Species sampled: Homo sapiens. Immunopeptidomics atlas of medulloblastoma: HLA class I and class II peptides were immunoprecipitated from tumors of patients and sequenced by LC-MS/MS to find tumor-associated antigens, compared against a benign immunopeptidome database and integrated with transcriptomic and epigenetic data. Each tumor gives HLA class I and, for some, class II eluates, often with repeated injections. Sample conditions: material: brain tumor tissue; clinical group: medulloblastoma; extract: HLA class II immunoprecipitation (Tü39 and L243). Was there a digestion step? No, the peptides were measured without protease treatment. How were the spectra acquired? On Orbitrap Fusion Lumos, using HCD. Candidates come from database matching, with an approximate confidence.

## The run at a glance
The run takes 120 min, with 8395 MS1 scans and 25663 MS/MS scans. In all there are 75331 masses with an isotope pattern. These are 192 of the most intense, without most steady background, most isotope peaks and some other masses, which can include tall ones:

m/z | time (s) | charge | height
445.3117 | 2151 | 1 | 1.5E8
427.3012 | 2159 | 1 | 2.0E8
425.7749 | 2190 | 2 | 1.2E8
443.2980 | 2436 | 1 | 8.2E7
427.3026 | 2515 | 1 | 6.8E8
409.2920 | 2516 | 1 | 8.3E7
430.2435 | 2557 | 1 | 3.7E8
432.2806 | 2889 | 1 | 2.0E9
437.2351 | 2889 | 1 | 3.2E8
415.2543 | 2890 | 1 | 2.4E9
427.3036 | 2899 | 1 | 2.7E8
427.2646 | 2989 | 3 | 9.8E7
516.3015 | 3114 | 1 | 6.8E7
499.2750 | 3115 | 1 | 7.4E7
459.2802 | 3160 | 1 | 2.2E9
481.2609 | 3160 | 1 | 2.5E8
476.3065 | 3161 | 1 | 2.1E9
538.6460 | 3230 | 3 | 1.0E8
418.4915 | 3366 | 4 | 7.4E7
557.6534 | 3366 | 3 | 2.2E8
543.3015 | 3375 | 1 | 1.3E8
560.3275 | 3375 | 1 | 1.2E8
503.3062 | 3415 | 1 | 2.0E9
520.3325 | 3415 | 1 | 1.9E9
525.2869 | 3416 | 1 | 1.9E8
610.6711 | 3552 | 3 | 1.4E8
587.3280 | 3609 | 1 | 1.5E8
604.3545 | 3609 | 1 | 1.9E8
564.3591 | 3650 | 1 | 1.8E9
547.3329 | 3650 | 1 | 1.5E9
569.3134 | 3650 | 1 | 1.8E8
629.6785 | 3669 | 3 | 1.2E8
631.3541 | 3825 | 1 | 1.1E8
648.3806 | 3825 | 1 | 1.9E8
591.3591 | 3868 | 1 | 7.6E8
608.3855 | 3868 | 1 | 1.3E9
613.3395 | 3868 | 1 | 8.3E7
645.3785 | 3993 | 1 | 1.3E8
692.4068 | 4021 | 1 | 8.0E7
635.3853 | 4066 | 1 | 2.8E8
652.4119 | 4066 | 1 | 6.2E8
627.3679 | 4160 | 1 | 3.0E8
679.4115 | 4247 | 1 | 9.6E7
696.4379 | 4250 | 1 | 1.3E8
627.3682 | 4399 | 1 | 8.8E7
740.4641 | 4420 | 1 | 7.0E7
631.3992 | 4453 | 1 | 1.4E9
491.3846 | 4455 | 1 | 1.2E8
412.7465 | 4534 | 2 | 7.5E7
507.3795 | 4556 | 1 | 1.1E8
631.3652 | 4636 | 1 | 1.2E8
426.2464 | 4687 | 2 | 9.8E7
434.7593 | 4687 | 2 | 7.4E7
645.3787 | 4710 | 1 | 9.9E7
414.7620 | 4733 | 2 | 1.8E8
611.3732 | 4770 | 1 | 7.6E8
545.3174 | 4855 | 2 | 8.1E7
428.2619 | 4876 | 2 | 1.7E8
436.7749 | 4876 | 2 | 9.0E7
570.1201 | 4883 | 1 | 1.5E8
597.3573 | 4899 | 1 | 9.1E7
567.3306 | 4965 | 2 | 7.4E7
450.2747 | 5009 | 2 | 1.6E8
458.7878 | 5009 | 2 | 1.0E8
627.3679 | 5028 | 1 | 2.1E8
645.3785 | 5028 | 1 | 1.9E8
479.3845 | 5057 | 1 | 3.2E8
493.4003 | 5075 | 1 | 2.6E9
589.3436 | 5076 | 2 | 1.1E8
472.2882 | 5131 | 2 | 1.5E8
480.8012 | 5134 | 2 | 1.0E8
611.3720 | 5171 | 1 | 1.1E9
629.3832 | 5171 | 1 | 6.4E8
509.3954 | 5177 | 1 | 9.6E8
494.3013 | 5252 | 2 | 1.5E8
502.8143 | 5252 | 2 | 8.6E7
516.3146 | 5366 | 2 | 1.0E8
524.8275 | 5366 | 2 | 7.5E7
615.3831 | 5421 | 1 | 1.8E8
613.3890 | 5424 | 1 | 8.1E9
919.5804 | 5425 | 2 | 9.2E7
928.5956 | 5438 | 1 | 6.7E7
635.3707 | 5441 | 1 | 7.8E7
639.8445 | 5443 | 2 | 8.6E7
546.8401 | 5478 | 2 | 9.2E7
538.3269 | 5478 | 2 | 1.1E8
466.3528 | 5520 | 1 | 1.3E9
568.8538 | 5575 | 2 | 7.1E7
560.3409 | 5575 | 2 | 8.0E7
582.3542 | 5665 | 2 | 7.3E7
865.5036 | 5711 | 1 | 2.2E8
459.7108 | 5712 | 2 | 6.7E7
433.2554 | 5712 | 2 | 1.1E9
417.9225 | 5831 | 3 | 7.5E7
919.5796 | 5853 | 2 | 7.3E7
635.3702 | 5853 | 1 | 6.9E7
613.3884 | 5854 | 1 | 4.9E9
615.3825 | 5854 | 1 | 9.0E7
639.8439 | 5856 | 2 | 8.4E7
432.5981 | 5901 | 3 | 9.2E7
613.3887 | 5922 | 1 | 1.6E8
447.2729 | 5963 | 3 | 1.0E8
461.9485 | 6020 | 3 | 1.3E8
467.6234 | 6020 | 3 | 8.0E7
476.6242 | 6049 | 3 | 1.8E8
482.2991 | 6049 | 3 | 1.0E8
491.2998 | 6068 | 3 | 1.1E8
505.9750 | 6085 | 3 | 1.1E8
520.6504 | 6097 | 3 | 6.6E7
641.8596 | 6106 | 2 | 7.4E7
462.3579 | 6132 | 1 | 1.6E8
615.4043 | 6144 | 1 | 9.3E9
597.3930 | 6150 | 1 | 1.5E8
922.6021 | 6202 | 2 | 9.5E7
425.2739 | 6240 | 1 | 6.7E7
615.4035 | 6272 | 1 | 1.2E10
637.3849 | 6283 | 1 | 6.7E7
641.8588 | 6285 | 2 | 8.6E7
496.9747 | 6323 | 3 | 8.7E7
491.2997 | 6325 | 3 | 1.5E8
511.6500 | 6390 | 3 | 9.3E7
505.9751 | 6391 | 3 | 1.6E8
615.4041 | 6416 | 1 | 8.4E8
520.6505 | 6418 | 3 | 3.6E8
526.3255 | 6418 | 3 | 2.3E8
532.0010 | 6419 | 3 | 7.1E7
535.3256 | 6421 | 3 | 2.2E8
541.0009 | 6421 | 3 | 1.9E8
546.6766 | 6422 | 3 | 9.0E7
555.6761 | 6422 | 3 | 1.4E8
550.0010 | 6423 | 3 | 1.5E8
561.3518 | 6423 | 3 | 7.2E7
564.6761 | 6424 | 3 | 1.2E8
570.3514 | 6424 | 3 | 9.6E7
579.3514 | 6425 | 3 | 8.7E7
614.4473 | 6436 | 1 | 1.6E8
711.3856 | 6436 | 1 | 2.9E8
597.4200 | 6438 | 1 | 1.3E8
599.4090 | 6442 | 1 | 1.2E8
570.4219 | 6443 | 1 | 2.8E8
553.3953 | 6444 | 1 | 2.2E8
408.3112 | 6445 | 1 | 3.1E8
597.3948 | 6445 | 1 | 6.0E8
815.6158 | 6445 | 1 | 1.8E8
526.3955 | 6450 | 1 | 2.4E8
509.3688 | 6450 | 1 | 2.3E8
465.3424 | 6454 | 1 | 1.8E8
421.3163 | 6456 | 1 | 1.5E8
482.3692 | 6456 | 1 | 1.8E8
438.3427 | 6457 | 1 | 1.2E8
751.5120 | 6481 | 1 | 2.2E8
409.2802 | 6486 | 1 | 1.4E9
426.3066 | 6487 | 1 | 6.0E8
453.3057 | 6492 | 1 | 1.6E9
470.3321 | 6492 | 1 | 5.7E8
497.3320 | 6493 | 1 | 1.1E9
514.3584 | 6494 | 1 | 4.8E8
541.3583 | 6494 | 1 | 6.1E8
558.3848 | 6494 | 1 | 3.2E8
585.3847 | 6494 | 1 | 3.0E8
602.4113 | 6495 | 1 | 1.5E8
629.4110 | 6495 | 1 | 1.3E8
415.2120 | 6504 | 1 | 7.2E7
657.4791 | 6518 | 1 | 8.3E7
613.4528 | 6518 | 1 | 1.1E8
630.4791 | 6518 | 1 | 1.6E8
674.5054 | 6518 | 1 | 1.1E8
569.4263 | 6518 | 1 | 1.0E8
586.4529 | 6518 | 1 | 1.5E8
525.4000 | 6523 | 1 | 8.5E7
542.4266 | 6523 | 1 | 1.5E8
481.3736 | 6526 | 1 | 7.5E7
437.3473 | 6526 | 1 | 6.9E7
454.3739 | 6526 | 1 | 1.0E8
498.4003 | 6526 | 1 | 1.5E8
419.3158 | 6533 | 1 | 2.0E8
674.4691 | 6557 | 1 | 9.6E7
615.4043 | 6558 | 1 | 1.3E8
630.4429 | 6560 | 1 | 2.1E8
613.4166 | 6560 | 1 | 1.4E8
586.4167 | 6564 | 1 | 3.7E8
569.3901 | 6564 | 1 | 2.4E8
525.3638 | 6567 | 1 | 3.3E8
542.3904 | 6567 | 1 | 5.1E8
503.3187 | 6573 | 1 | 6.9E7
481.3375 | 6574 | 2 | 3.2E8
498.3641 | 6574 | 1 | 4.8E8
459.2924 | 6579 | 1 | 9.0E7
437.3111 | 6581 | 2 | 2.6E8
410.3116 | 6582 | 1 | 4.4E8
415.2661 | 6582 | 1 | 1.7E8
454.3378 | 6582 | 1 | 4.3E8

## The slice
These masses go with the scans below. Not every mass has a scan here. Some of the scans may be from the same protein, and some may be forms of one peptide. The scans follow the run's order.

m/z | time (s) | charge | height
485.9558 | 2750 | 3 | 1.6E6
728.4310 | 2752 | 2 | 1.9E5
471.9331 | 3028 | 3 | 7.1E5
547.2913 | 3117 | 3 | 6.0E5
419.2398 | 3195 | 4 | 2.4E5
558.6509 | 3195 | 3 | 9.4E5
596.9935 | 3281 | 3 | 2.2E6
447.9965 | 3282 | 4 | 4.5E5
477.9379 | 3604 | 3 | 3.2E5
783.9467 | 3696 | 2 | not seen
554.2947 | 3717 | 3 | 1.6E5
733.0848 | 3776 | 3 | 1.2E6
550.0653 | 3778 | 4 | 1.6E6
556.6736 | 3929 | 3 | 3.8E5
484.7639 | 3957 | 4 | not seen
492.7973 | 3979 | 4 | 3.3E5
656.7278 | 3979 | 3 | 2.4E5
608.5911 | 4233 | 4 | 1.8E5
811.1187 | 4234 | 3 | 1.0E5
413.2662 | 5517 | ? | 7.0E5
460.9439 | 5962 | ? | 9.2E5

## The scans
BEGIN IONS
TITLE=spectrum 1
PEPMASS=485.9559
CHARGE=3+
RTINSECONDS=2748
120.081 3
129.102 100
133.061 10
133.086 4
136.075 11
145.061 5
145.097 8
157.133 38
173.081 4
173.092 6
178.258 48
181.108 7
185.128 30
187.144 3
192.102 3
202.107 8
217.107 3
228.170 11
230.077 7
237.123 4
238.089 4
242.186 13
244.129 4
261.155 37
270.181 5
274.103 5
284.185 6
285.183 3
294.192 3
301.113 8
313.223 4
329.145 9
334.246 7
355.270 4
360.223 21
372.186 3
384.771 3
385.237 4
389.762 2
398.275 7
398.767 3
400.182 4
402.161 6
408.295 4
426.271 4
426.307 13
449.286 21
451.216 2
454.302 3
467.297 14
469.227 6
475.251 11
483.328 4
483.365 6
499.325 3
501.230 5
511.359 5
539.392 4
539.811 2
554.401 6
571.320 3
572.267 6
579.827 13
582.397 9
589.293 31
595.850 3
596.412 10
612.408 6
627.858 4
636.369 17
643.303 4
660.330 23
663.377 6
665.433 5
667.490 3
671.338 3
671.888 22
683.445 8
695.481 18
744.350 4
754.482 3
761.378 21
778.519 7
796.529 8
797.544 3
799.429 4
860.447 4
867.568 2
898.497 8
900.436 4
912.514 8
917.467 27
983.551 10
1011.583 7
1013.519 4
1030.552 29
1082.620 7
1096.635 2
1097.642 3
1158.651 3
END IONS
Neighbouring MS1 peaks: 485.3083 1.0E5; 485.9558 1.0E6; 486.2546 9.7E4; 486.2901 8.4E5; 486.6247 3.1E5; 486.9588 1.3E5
Proposed sequence: IALKLGVTANDVKN
Reliability: very high
From: Malate dehydrogenase, cytoplasmic (MDH1, P40925)
Fragment assignments: 157.133: a2, 261.155: y2, 589.293: y5, 185.128: b2, 1030.552: y10, 917.467: y9, 660.330: y6, 671.888: y13++, 360.223: y3, 761.378: y7, 695.481: b7, 636.369: y12++, 579.827: y11++, 426.307: b4, 242.186: internal LK, 228.170: internal VK, 475.251: y4, 133.061: y1, 596.412: b6, 329.145: internal NDV, 796.529: b8, 301.113: internal AND, 145.097: internal TA-CO, 398.275: internal KLGV, 230.077: internal ND, 778.519: b8-H2O, 173.092: internal TA, 572.267: y5-NH3, 663.377: y13-NH3++, 402.161: internal TAND, 270.181: internal LGV, 1013.519: y10-NH3, 860.447: y8, 355.270: internal LKL, 744.350: y7-NH3, 400.182: internal ANDV, 627.858: y12-NH3++, 408.295: b4-H2O, 313.223: internal ALK, 244.129: y2-NH3, 643.303: y6-NH3, 900.436: y9-NH3, 539.392: b5, 1158.651: y11, 372.186: y7-H2O++, 667.490: a7, 1097.642: b11 13C, 398.767: b8++, 571.320: y11-NH3++, 867.568: b9, 539.811: b11-H2O++, 1096.635: b11, 389.762: b8-H2O++

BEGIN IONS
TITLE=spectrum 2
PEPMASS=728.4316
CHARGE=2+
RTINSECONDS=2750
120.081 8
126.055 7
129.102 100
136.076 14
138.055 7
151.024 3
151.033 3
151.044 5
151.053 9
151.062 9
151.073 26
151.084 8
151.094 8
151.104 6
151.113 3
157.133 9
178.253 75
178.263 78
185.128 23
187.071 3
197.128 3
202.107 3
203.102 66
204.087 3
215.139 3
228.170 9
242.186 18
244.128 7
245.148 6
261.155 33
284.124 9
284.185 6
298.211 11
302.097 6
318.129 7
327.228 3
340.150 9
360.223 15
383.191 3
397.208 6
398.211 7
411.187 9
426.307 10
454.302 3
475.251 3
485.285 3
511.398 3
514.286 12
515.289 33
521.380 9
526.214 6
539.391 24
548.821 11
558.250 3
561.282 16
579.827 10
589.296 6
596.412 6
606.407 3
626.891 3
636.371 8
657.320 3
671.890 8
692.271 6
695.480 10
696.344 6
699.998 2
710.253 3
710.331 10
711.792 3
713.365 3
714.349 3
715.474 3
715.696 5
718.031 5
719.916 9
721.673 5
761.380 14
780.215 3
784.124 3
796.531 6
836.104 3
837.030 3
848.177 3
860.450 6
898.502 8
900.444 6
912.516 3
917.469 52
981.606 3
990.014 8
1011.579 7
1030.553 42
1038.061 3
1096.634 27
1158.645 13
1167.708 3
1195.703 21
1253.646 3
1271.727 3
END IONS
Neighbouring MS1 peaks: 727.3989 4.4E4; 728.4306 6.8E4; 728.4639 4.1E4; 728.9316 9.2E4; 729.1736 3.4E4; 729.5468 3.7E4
Same neutral mass as scan 1, in a different charge state and at about the same time. The peaks in common include scan 1's y7, y8, y9, y10, y11, y11++, y12++ and y13++.
Proposed sequence: IALKLGVTANDVKN
Reliability: very high
From: Malate dehydrogenase, cytoplasmic (MDH1, P40925)
Fragment assignments: 917.469: y9, 1030.553: y10, 261.155: y2, 1096.634: b11, 539.391: b5, 185.128: b2, 1195.703: b12, 360.223: y3, 761.380: y7, 1158.645: y11, 548.821: b11++, 298.211: b3, 695.480: b7, 426.307: b4, 579.827: y11++, 719.916: parent-NH3++, 157.133: a2, 521.380: b5-H2O, 671.890: y13++, 636.371: y12++, 244.128: y2-NH3, 596.412: b6, 796.531: b8, 860.450: y8, 900.444: y9-NH3, 589.296: y5, 1167.708: a12, 475.251: y4, 511.398: a5, 981.606: b10, 1271.727: y12

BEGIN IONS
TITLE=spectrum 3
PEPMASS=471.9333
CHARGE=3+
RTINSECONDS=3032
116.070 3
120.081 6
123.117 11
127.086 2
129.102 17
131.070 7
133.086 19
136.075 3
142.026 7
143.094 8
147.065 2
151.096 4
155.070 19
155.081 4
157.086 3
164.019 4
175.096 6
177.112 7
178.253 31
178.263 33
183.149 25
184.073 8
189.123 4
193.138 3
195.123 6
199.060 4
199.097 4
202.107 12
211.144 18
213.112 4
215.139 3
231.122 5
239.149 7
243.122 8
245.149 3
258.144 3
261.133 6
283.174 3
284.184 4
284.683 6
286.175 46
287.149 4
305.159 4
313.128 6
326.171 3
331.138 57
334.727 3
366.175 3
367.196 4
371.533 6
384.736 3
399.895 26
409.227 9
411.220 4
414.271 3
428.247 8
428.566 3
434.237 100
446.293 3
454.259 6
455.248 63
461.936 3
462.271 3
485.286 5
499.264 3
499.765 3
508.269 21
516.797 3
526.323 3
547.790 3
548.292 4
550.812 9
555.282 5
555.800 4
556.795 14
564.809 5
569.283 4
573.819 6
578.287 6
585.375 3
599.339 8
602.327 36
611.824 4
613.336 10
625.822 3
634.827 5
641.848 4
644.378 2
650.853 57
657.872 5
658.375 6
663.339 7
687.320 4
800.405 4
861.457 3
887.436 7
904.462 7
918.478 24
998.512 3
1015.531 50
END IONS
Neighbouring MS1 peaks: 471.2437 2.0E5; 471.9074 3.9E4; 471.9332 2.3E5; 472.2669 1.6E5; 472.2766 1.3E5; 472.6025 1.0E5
Proposed sequence: LPGNFRDLSKPIG
Reliability: very high
From: Neurobeachin (NBEA, Q8NFP9)
Fragment assignments: 434.237: y12+++, 650.853: y12++, 286.175: y3, 602.327: y11++, 183.149: a2, 211.144: b2, 613.336: b11++, 120.081: immonium F, 573.819: y10++, 564.809: b10++, 555.800: b10-H2O++, 641.848: y12-H2O++, 800.405: b7, 687.320: internal PGNFRD, 189.123: y2, 414.271: y4, 516.797: y9++

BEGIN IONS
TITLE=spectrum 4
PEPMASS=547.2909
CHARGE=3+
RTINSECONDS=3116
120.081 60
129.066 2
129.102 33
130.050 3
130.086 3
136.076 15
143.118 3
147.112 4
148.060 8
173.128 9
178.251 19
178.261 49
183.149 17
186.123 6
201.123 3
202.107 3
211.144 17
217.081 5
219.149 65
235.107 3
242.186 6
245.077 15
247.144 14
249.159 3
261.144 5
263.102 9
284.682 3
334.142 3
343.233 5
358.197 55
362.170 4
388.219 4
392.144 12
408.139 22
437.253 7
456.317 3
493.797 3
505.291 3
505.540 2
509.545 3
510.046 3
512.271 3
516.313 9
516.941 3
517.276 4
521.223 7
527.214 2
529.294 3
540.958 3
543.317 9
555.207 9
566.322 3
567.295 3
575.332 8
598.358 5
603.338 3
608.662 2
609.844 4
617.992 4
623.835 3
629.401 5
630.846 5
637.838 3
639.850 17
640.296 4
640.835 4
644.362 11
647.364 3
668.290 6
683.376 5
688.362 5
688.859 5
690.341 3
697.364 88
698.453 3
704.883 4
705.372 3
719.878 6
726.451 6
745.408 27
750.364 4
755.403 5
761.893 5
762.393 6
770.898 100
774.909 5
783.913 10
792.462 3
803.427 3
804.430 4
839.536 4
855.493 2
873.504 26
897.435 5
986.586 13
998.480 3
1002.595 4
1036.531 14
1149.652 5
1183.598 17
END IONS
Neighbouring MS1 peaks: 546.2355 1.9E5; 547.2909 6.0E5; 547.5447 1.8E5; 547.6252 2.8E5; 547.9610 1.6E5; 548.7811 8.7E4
Proposed sequence: VFDEYLKTTGKPIE
Reliability: very high
From: Annexin A6 (ANXA6, P08133)
Fragment assignments: 770.898: y13++, 697.364: y12++, 219.149: a2, 120.081: immonium F, 358.197: y3, 745.408: y7, 873.504: y8, 408.139: internal DEY, 183.149: internal PI-CO, 211.144: internal PI, 639.850: y11++, 245.077: internal DE, 136.076: immonium Y, 247.144: b2, 986.586: y9, 392.144: internal FDE, 644.362: y6, 543.317: y5, 263.102: internal FD, 555.207: internal FDEY, 575.332: y10++, 148.060: y1, 437.253: y8++, 521.223: internal DEYL, 186.123: internal GK, 762.393: y13-H2O++ 13C, 242.186: internal LK, 761.893: y13-H2O++, 688.859: y12-H2O++ 13C, 217.081: internal DE-CO, 343.233: internal LKT, 630.846: y11-H2O++, 688.362: y12-H2O++, 1149.652: y10, 261.144: y2, 388.219: internal KTTG, 362.170: b3, 235.107: internal FD-CO, 566.322: y10-H2O++, 493.797: y9++, 130.050: y1-H2O, 855.493: y8-H2O

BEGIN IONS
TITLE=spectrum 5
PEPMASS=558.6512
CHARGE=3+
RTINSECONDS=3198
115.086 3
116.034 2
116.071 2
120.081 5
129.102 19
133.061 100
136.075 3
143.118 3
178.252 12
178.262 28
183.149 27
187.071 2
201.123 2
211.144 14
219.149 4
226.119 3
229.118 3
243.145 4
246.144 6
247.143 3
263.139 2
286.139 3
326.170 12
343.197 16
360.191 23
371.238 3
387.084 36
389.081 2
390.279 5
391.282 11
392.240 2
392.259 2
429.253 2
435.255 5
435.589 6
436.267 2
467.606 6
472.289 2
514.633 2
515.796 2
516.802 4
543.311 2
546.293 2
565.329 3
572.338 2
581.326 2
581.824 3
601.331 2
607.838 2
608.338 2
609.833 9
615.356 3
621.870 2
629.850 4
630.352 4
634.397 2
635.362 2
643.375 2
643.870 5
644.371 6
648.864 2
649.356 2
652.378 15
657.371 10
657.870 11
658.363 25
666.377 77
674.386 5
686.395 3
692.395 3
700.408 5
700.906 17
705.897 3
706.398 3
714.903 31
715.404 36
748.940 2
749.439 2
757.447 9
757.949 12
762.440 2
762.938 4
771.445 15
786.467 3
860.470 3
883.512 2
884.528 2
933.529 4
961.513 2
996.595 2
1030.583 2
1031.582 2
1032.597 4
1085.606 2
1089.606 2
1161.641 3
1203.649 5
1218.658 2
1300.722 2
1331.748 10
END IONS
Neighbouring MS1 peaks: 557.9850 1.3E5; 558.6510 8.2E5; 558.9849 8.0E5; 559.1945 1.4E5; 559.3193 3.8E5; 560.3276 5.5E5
Proposed sequence: KNKTWKFVEGLPIN
Reliability: very high
From: Malate dehydrogenase, cytoplasmic (MDH1, P40925)
Fragment assignments: 133.061: y1, 666.377: b11++, 715.404: b12++ 13C, 714.903: b12++, 183.149: internal LP-CO, 658.363: b5, 343.197: y3, 771.445: b13++, 211.144: internal LP, 326.170: y3-NH3, 657.870: b11-H2O++ 13C, 1331.748: b11, 657.371: b11-H2O++, 609.833: b10++, 246.144: y2, 120.081: immonium F, 219.149: internal FV-CO, 1032.597: b8, 516.802: b8++, 243.145: b2, 762.938: b13-NH3++, 933.529: b7, 1161.641: b9, 247.143: internal FV, 706.398: b12-H2O++ 13C, 705.897: b12-H2O++, 226.119: b2-NH3, 581.824: b9++ 13C, 229.118: y2-NH3, 786.467: b6, 371.238: b3, 286.139: internal VEG, 581.326: b9++, 472.289: b4, 187.071: internal EG, 116.034: y1-NH3, 1218.658: b10, 762.440: b13-H2O++

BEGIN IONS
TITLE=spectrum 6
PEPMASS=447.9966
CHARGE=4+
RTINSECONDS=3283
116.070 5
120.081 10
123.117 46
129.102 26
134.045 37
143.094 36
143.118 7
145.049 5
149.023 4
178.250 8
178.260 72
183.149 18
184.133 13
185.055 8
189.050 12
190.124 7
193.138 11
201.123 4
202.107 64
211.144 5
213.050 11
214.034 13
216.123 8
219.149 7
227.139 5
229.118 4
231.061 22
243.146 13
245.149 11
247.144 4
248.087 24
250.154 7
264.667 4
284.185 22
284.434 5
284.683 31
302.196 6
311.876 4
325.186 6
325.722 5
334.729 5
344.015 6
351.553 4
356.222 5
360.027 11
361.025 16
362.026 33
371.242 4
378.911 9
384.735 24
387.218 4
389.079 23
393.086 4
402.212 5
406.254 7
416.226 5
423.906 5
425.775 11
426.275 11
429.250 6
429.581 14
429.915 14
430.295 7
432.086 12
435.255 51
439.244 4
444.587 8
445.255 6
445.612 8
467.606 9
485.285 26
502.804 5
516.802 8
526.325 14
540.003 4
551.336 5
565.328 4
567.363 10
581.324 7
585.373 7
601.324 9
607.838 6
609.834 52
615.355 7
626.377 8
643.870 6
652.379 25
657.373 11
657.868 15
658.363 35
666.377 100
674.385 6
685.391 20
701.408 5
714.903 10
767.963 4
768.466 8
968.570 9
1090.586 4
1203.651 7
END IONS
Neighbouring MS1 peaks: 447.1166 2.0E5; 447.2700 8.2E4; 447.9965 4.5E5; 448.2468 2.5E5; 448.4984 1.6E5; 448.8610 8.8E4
Relative to scan 5, this peptide measures about 115.03 Da heavier. Shared peaks include that scan's b2, b3, b5, b8++, b9++, b10++, b11++ and b12++. Shifted by that mass: that scan's y1 to 248.087 (y2 here).
Proposed sequence: KNKTWKFVEGLPIND
Reliability: very high
From: Malate dehydrogenase, cytoplasmic (MDH1, P40925)
Fragment assignments: 666.377: b11++, 609.834: b10++, 134.045: y1, 658.363: b5, 248.087: y2, 231.061: y2-NH3, 657.868: b11-NH3++, 243.146: b2, 657.373: b11-H2O++, 120.081: immonium F, 714.903: b12++, 601.324: b10-NH3++, 444.587: b11+++, 516.802: b8++, 581.324: b9++, 325.186: internal PIN, 416.226: internal KTW, 371.242: b3

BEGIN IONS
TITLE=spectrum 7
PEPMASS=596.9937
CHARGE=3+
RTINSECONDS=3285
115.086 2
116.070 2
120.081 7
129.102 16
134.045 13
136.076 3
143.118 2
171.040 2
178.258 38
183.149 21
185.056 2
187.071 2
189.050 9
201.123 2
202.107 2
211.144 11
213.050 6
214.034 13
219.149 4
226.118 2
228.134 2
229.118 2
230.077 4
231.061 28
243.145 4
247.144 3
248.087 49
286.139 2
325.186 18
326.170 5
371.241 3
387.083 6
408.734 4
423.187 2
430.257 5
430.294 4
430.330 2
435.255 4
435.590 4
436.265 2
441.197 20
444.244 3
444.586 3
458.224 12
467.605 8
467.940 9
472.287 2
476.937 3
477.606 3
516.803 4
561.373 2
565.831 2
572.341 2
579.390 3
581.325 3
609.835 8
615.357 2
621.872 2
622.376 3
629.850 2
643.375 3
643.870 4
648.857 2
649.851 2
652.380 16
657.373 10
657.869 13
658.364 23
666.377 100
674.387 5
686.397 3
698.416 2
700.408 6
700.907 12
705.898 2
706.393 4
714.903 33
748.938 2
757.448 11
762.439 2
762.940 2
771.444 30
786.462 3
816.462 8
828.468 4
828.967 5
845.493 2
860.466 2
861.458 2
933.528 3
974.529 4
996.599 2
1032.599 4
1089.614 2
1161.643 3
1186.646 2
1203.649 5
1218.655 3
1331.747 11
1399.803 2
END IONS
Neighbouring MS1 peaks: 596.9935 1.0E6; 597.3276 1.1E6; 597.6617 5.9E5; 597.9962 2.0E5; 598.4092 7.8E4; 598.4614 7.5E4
The same neutral mass as scan 6, at another charge and at about the same time. Recurring here: scan 6's b5, b8++, b9++, b10++, b11++, b12++, y1 and y2.
Proposed sequence: KNKTWKFVEGLPIND
Reliability: very high
From: Malate dehydrogenase, cytoplasmic (MDH1, P40925)
Fragment assignments: 666.377: b11++, 248.087: y2, 714.903: b12++, 771.444: b13++, 231.061: y2-NH3, 658.364: b5, 183.149: internal LP-CO, 441.197: y4-NH3, 325.186: internal PIN, 134.045: y1, 657.869: b11-NH3++, 458.224: y4, 211.144: internal LP, 1331.747: b11, 657.373: b11-H2O++, 609.835: b10++, 120.081: immonium F, 828.967: b14++ 13C, 230.077: y2-H2O, 706.393: b12-NH3++, 219.149: internal FV-CO, 828.468: b14++, 243.145: b2, 516.803: b8++, 1032.599: b8, 581.325: b9++, 786.462: b6, 247.144: internal FV, 1161.643: b9, 371.241: b3, 933.528: b7, 1218.655: b10, 286.139: internal VEG, 229.118: internal VE, 762.940: b13-H2O++ 13C, 472.287: b4, 705.898: b12-H2O++, 187.071: internal EG, 226.118: b2-NH3, 228.134: b4-NH3++, 762.439: b13-H2O++, 201.123: internal VE-CO

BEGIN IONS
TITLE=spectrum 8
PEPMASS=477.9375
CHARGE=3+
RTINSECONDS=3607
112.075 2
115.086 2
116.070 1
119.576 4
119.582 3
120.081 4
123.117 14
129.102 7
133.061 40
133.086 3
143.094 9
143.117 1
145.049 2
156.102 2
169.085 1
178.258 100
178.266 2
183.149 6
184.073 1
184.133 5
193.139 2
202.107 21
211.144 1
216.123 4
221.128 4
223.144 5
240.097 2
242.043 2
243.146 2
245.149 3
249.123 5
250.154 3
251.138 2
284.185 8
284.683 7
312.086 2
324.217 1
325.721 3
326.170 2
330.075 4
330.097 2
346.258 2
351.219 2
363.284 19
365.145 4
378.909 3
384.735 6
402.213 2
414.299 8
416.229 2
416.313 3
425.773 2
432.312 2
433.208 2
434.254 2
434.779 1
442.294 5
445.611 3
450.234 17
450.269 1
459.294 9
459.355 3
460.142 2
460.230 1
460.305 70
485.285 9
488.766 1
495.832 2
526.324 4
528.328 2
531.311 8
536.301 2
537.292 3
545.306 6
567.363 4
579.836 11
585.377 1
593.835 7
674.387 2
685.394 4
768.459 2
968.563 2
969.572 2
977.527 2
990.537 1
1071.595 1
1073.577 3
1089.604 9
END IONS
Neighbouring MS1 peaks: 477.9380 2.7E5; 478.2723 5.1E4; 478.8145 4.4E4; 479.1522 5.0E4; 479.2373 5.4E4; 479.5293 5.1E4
Against scan 5, the neutral mass is about 242.14 Da lighter. The peaks in common include that scan's y1. Shifted by that mass, divided by the ion's charge: that scan's b5 to 416.229 (b3 here), b10++ to 488.766 (b8++ here), b11 to 1089.604 (b9 here), b11++ to 545.306 (b9++ here), b12++ to 593.835 (b10++ here).
Proposed sequence: KTWKFVEGLPIN
Reliability: high
From: Malate dehydrogenase, cytoplasmic (MDH1, P40925)
Fragment assignments: 133.061: y1, 1089.604: b9, 593.835: b10++, 545.306: b9++, 120.081: immonium F, 416.229: b3, 326.170: y3-NH3, 536.301: b9-H2O++, 488.766: b8++, 1071.595: b9-H2O

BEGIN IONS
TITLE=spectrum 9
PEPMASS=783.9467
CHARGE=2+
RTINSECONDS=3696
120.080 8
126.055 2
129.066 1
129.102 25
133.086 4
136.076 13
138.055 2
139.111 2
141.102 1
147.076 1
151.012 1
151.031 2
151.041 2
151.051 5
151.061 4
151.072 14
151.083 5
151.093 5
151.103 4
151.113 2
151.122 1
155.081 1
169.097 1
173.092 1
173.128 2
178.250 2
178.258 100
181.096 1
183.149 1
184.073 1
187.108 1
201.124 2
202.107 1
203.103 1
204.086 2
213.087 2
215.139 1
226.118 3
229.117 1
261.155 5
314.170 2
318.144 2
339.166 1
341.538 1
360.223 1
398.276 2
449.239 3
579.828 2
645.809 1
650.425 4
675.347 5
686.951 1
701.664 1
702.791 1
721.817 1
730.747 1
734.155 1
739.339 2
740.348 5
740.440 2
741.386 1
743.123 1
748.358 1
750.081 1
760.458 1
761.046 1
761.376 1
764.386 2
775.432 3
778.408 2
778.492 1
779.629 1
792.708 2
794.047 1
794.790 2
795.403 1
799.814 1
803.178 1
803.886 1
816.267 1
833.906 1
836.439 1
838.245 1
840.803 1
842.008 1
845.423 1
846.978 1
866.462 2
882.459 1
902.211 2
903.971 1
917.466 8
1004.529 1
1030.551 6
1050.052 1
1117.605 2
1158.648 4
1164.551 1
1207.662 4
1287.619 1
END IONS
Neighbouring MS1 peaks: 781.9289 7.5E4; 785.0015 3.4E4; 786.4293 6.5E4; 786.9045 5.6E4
Against scan 2, this peptide measures about 111.03 Da heavier. Shared peaks include that scan's y2, y3, y7, y9, y10, y11 and y11++. Moved by the same mass: that scan's b5 to 650.425 (b6 here), b11 to 1207.662 (b12 here).
Proposed sequence: (-17.03)-QIALKLGVTANDVKN
Reliability: high
From: Malate dehydrogenase, cytoplasmic (MDH1, P40925)
Fragment assignments: 917.466: y9, 1030.551: y10, 261.155: y2, 650.425: b6, 1158.648: y11, 1207.662: b12, 775.432: parent-NH3++, 579.828: y11++, 761.376: y7, 360.223: y3

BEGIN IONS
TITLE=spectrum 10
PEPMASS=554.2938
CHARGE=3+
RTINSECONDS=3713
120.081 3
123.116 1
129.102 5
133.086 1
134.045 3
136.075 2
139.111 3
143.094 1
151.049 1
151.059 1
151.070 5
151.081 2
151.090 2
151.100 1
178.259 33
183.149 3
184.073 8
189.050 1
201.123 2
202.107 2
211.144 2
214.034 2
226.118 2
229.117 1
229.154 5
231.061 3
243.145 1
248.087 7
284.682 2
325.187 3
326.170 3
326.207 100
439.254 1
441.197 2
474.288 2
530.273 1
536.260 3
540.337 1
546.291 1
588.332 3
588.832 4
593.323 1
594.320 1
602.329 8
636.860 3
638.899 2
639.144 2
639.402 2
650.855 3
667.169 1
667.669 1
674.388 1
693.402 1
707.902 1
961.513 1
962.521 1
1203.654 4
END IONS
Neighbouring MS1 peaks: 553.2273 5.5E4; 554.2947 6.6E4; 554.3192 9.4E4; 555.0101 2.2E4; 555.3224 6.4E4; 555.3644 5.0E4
Against scan 6, the neutral mass is about 128.10 Da lighter. The peaks in common include that scan's y1 and y2. Moved by the same mass, divided by the ion's charge: scan 6's b3 to 243.145 (b2 here), b5 to 530.273 (b4 here), b11++ to 602.329 (b10++ here), b12++ to 650.855 (b11++ here).
Proposed sequence: NKTWKFVEGLPIND
Reliability: high
From: Malate dehydrogenase, cytoplasmic (MDH1, P40925)
Fragment assignments: 602.329: b10++, 248.087: y2, 1203.654: b10, 134.045: y1, 231.061: y2-NH3, 120.081: immonium F, 650.855: b11++, 226.118: b2-NH3, 441.197: y4-NH3, 243.145: b2, 530.273: b4, 593.323: b10-H2O++

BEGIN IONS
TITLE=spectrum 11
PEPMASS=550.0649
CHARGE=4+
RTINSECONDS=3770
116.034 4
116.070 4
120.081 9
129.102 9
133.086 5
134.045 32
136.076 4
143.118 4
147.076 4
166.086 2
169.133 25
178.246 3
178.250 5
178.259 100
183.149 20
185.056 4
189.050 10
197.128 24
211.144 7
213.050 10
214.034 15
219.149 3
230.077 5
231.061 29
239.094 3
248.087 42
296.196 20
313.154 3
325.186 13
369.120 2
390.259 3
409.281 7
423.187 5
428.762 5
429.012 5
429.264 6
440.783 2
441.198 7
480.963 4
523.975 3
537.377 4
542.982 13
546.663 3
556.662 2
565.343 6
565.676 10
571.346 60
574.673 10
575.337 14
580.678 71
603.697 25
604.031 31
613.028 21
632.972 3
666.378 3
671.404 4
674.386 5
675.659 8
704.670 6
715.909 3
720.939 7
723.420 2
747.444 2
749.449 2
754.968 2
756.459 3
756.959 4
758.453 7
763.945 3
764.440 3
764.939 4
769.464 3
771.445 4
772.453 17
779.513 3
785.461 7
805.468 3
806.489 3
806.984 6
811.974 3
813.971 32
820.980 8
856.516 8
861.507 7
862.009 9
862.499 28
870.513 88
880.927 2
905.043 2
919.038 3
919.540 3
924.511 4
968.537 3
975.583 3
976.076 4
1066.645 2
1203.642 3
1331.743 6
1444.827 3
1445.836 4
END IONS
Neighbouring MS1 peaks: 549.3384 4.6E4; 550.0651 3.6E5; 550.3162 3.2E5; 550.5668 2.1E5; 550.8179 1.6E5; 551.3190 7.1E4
Compared with scan 7, the neutral mass is about 408.27 Da heavier. Shared peaks include scan 7's y1 and y2. Shifted by that mass, divided by the ion's charge: scan 7's b3 to 779.513 (b7 here), b5 to 1066.645 (b9 here), b8++ to 720.939 (b12++ here), b9++ to 785.461 (b13++ here), b10++ to 813.971 (b14++ here).
Proposed sequence: PVVIKNKTWKFVEGLPIND
Reliability: very high
From: Malate dehydrogenase, cytoplasmic (MDH1, P40925)
Fragment assignments: 870.513: b15++, 580.678: b15+++, 248.087: y2, 813.971: b14++, 134.045: y1, 231.061: y2-NH3, 169.133: a2, 197.128: b2, 613.028: b16+++, 296.196: b3, 183.149: internal LP-CO, 325.186: internal PIN, 542.982: b14+++, 862.009: b15-H2O++ 13C, 120.081: immonium F, 720.939: b12++, 441.198: y4-NH3, 785.461: b13++, 211.144: internal LP, 409.281: b4, 861.507: b15-H2O++, 230.077: y2-H2O, 976.076: b17++ 13C, 116.034: y1-H2O, 480.963: b12+++, 537.377: b5, 671.404: b11++, 975.583: b17++, 919.540: b16++ 13C, 390.259: b7++, 779.513: b7, 523.975: b13+++, 919.038: b16++, 1066.645: b9, 440.783: b8++

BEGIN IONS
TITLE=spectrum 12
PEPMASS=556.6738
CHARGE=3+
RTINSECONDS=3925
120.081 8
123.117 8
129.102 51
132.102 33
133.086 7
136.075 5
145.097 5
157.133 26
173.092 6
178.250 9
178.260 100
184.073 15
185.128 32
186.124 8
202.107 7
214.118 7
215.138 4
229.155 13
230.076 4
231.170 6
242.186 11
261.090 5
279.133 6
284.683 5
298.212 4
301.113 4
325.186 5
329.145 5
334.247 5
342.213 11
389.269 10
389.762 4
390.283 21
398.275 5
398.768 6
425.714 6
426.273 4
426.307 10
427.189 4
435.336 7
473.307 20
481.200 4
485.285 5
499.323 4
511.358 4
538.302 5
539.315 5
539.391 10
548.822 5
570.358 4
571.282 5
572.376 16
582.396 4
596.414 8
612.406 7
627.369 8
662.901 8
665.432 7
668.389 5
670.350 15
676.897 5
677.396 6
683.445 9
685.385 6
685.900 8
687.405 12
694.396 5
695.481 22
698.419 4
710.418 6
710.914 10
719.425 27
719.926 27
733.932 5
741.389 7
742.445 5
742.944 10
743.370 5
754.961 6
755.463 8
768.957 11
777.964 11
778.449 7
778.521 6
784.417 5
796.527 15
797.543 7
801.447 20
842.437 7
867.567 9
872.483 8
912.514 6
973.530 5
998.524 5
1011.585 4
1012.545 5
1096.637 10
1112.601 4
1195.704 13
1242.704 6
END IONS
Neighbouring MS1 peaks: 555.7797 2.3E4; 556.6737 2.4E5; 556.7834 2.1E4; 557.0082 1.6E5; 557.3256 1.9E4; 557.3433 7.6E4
Against scan 2, this peptide measures about 212.15 Da heavier. The peaks in common include scan 2's b4, b5, b6, b7, b8, b11, b11++ and b12. Shifted by that mass: that scan's y2 to 473.307 (y4 here), y3 to 572.376 (y5 here), y4 to 687.405 (y6 here), y5 to 801.447 (y7 here), y7 to 973.530 (y9 here).
Proposed sequence: IALKLGVTANDVKNVI
Reliability: very high
From: Malate dehydrogenase, cytoplasmic (MDH1, P40925)
Fragment assignments: 132.102: y1, 185.128: b2, 719.926: b14++ 13C, 719.425: b14++, 157.133: a2, 695.481: b7, 473.307: y4, 801.447: y7, 572.376: y5, 796.527: b8, 1195.704: b12, 687.405: y6, 242.186: internal LK, 768.957: b15++, 342.213: internal VKN, 777.964: y15++, 710.914: b14-NH3++, 539.391: b5, 1096.637: b11, 426.307: b4, 867.567: b9, 186.124: internal NV-CO, 872.483: y8, 596.414: b6, 685.900: y13++, 214.118: internal NV, 398.768: b8++, 173.092: internal TA, 778.521: b8-H2O, 677.396: y13-NH3++, 710.418: b14-H2O++, 231.170: y2, 1242.704: y12, 676.897: y13-H2O++, 398.275: internal KLGV, 329.145: internal NDV, 733.932: y14-NH3++, 145.097: internal TA-CO, 742.445: y14++, 784.417: y7-NH3, 973.530: y9, 548.822: b11++, 298.212: b3, 230.076: internal ND, 1112.601: y11-NH3, 301.113: internal AND, 389.762: b8-H2O++

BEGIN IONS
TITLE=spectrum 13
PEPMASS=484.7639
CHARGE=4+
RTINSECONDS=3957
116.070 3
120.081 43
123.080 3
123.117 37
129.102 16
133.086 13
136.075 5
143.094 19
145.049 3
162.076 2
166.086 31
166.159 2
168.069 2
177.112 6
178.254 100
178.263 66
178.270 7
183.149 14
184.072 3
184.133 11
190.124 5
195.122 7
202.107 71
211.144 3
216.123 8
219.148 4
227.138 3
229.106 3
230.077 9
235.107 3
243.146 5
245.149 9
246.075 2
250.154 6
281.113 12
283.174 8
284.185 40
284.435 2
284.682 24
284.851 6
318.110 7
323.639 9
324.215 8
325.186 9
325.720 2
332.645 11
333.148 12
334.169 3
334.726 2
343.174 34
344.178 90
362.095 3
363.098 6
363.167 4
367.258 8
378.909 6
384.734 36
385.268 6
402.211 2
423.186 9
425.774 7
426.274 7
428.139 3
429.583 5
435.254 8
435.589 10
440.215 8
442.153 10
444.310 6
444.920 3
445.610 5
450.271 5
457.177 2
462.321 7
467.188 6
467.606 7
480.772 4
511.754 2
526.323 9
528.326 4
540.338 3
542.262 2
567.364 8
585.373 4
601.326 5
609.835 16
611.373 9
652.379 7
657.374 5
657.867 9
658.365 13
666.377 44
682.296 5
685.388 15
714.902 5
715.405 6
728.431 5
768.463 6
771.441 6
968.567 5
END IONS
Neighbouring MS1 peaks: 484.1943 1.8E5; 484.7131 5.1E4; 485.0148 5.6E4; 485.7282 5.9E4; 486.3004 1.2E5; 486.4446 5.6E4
Compared with scan 7, the neutral mass is about 147.07 Da heavier. The peaks in common include that scan's b2, b5, b10++, b11++, b12++ and b13++. Shifted by that mass: that scan's y1 to 281.113 (y2 here).
Proposed sequence: KNKTWKFVEGLPINDF
Reliability: very high
From: Malate dehydrogenase, cytoplasmic (MDH1, P40925)
Fragment assignments: 666.377: b11++, 120.081: immonium F, 166.086: y1, 609.835: b10++, 658.365: b5, 281.113: y2, 657.867: b11-NH3++, 715.405: b12++ 13C, 771.441: b13++, 657.374: b11-H2O++, 243.146: b2, 601.326: b10-NH3++, 714.902: b12++

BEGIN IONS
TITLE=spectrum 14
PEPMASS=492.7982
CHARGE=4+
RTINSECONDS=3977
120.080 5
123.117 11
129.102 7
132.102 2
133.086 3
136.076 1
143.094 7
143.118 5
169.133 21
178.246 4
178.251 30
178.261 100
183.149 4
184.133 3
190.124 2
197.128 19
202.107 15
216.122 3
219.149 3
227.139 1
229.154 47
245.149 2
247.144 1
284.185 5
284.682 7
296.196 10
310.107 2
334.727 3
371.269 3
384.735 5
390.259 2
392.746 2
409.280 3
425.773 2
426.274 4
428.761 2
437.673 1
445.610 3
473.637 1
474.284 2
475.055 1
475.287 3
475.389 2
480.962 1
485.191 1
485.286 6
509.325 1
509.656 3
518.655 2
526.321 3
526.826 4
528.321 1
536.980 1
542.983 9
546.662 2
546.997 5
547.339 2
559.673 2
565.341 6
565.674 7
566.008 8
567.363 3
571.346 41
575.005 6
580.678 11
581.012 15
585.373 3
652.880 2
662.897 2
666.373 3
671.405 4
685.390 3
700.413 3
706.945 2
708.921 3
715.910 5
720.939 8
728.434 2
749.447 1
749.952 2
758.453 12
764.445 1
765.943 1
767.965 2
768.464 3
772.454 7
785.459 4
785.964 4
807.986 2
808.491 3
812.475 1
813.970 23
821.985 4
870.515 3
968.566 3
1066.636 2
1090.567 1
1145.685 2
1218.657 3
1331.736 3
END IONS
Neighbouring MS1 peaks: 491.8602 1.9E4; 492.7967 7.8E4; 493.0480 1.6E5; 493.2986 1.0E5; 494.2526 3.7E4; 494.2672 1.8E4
Relative to scan 11, this peptide measures about 229.07 Da lighter. The peaks in common include that scan's b11++, b12++, b12+++, b13++, b14++, b14+++, b15++ and b15+++.
Proposed sequence: PVVIKNKTWKFVEGLPI
Reliability: very high
From: Malate dehydrogenase, cytoplasmic (MDH1, P40925)
Fragment assignments: 229.154: y2, 813.970: b14++, 169.133: a2, 197.128: b2, 581.012: b15+++ 13C, 580.678: b15+++, 296.196: b3, 542.983: b14+++, 720.939: b12++, 120.080: immonium F, 785.964: b13++ 13C, 785.459: b13++, 671.405: b11++, 409.280: b4, 870.515: b15++, 662.897: b11-NH3++, 1066.636: b9, 132.102: y1, 390.259: b7++, 480.962: b12+++

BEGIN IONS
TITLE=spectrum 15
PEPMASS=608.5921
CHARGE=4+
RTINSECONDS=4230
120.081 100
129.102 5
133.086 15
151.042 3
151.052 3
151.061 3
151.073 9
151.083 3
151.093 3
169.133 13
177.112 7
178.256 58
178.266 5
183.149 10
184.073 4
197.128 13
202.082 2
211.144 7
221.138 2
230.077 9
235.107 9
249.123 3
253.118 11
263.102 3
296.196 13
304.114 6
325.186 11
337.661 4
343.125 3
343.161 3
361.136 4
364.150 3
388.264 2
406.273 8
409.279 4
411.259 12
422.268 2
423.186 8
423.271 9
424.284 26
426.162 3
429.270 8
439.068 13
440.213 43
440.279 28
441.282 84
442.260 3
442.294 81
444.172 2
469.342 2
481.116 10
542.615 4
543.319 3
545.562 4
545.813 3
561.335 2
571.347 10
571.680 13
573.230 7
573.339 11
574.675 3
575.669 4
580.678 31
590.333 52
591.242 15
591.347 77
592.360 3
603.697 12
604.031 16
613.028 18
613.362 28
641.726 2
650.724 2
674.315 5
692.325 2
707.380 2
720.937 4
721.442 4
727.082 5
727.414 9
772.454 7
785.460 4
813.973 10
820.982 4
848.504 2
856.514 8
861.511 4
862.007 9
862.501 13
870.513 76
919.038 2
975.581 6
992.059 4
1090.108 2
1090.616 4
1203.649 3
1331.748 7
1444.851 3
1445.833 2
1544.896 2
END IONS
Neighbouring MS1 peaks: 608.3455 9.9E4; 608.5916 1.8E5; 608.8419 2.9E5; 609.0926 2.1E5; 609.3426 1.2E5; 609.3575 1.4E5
Against scan 11, this peptide measures about 234.11 Da heavier. Recurring here: that scan's b12++, b13++, b14++, b15++, b15+++, b16++, b16+++ and b17++.
Proposed sequence: PVVIKNKTWKFVEGLPINDFS
Reliability: very high
From: Malate dehydrogenase, cytoplasmic (MDH1, P40925)
Fragment assignments: 120.081: immonium F, 870.513: b15++, 440.213: internal PIND, 580.678: b15+++, 613.362: b16+++ 13C, 613.028: b16+++, 862.501: b15-NH3++ 13C, 169.133: a2, 197.128: b2, 296.196: b3, 325.186: internal PIN, 253.118: y2, 813.973: b14++, 235.107: y2-H2O, 862.007: b15-NH3++, 727.414: b19+++ 13C, 975.581: b17++, 727.082: b19+++, 674.315: y6-H2O, 785.460: b13++, 861.511: b15-H2O++, 1090.616: b19++ 13C, 409.279: b4, 721.442: b12++ 13C, 720.937: b12++, 343.161: internal IND, 1090.108: b19++, 650.724: b17+++, 692.325: y6, 919.038: b16++

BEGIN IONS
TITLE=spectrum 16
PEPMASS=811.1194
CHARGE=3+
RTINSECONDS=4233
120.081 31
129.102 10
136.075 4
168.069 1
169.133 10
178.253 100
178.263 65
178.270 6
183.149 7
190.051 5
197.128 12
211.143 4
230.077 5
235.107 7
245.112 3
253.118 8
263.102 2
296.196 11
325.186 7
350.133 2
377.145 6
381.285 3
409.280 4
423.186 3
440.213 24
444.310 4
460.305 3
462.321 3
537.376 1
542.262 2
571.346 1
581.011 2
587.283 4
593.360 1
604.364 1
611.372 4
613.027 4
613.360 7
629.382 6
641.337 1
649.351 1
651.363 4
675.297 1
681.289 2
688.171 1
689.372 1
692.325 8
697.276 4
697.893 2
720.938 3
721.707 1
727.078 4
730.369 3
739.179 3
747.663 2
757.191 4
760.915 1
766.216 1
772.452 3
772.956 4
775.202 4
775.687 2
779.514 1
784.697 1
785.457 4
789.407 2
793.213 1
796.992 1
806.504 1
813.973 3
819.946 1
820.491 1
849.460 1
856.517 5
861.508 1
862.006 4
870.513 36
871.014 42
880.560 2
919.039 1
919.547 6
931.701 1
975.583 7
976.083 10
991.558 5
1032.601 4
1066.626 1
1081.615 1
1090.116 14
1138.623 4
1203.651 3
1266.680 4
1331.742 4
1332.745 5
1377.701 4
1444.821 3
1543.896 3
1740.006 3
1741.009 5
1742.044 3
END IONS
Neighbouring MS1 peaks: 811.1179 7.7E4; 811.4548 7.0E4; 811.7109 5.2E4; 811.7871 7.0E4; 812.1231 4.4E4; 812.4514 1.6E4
The same neutral mass as scan 15, in a different charge state and at about the same time. Shared peaks include that scan's b13++, b14++, b15++, b16++, b17++, b19++, y2 and y6.
Proposed sequence: PVVIKNKTWKFVEGLPINDFS
Reliability: very high
From: Malate dehydrogenase, cytoplasmic (MDH1, P40925)
Fragment assignments: 871.014: b15++ 13C, 870.513: b15++, 120.081: immonium F, 440.213: internal PIND, 1090.116: b19++, 197.128: b2, 296.196: b3, 169.133: a2, 976.083: b17++ 13C, 253.118: y2, 692.325: y6, 325.186: internal PIN, 235.107: y2-H2O, 975.583: b17++, 377.145: internal NDF, 1741.009: b15 13C, 862.006: b15-NH3++, 785.457: b13++, 1032.601: b18++, 409.280: b4, 587.283: internal PINDF, 720.938: b12++, 813.973: b14++, 381.285: a4, 1740.006: b15, 350.133: y3-H2O, 880.560: b8, 861.508: b15-H2O++, 675.297: y6-NH3, 537.376: b5, 919.039: b16++, 779.514: b7

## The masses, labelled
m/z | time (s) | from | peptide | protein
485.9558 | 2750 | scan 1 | IALKLGVTANDVKN | MDH1
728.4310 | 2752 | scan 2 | IALKLGVTANDVKN | MDH1
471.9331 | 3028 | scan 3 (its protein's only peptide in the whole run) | LPGNFRDLSKPIG | NBEA (rests on one peptide)
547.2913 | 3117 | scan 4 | VFDEYLKTTGKPIE | ANXA6
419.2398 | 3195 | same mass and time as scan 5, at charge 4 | KNKTWKFVEGLPIN | MDH1
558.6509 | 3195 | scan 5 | KNKTWKFVEGLPIN | MDH1
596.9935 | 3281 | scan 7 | KNKTWKFVEGLPIND | MDH1
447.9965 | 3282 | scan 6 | KNKTWKFVEGLPIND | MDH1
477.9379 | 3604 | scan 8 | KTWKFVEGLPIN | MDH1
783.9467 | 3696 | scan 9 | (-17.03)-QIALKLGVTANDVKN | MDH1
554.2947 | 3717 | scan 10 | NKTWKFVEGLPIND | MDH1
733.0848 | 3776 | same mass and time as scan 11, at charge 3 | PVVIKNKTWKFVEGLPIND | MDH1
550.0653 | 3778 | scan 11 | PVVIKNKTWKFVEGLPIND | MDH1
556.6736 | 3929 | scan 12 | IALKLGVTANDVKNVI | MDH1
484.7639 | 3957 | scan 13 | KNKTWKFVEGLPINDF | MDH1
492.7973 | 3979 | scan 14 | PVVIKNKTWKFVEGLPI | MDH1
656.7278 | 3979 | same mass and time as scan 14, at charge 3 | PVVIKNKTWKFVEGLPI | MDH1
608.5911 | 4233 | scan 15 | PVVIKNKTWKFVEGLPINDFS | MDH1
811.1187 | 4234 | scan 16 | PVVIKNKTWKFVEGLPINDFS | MDH1
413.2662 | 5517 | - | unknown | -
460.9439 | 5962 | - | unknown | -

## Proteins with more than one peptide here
- Scans 1, 2, 5, 6, 7, 8, 9, 10, 11, 12, 13, 14, 15 and 16: 11 peptides of Malate dehydrogenase, cytoplasmic (MDH1, P40925). These scans cover residues 166-182 and 289-309 of its 334 residues.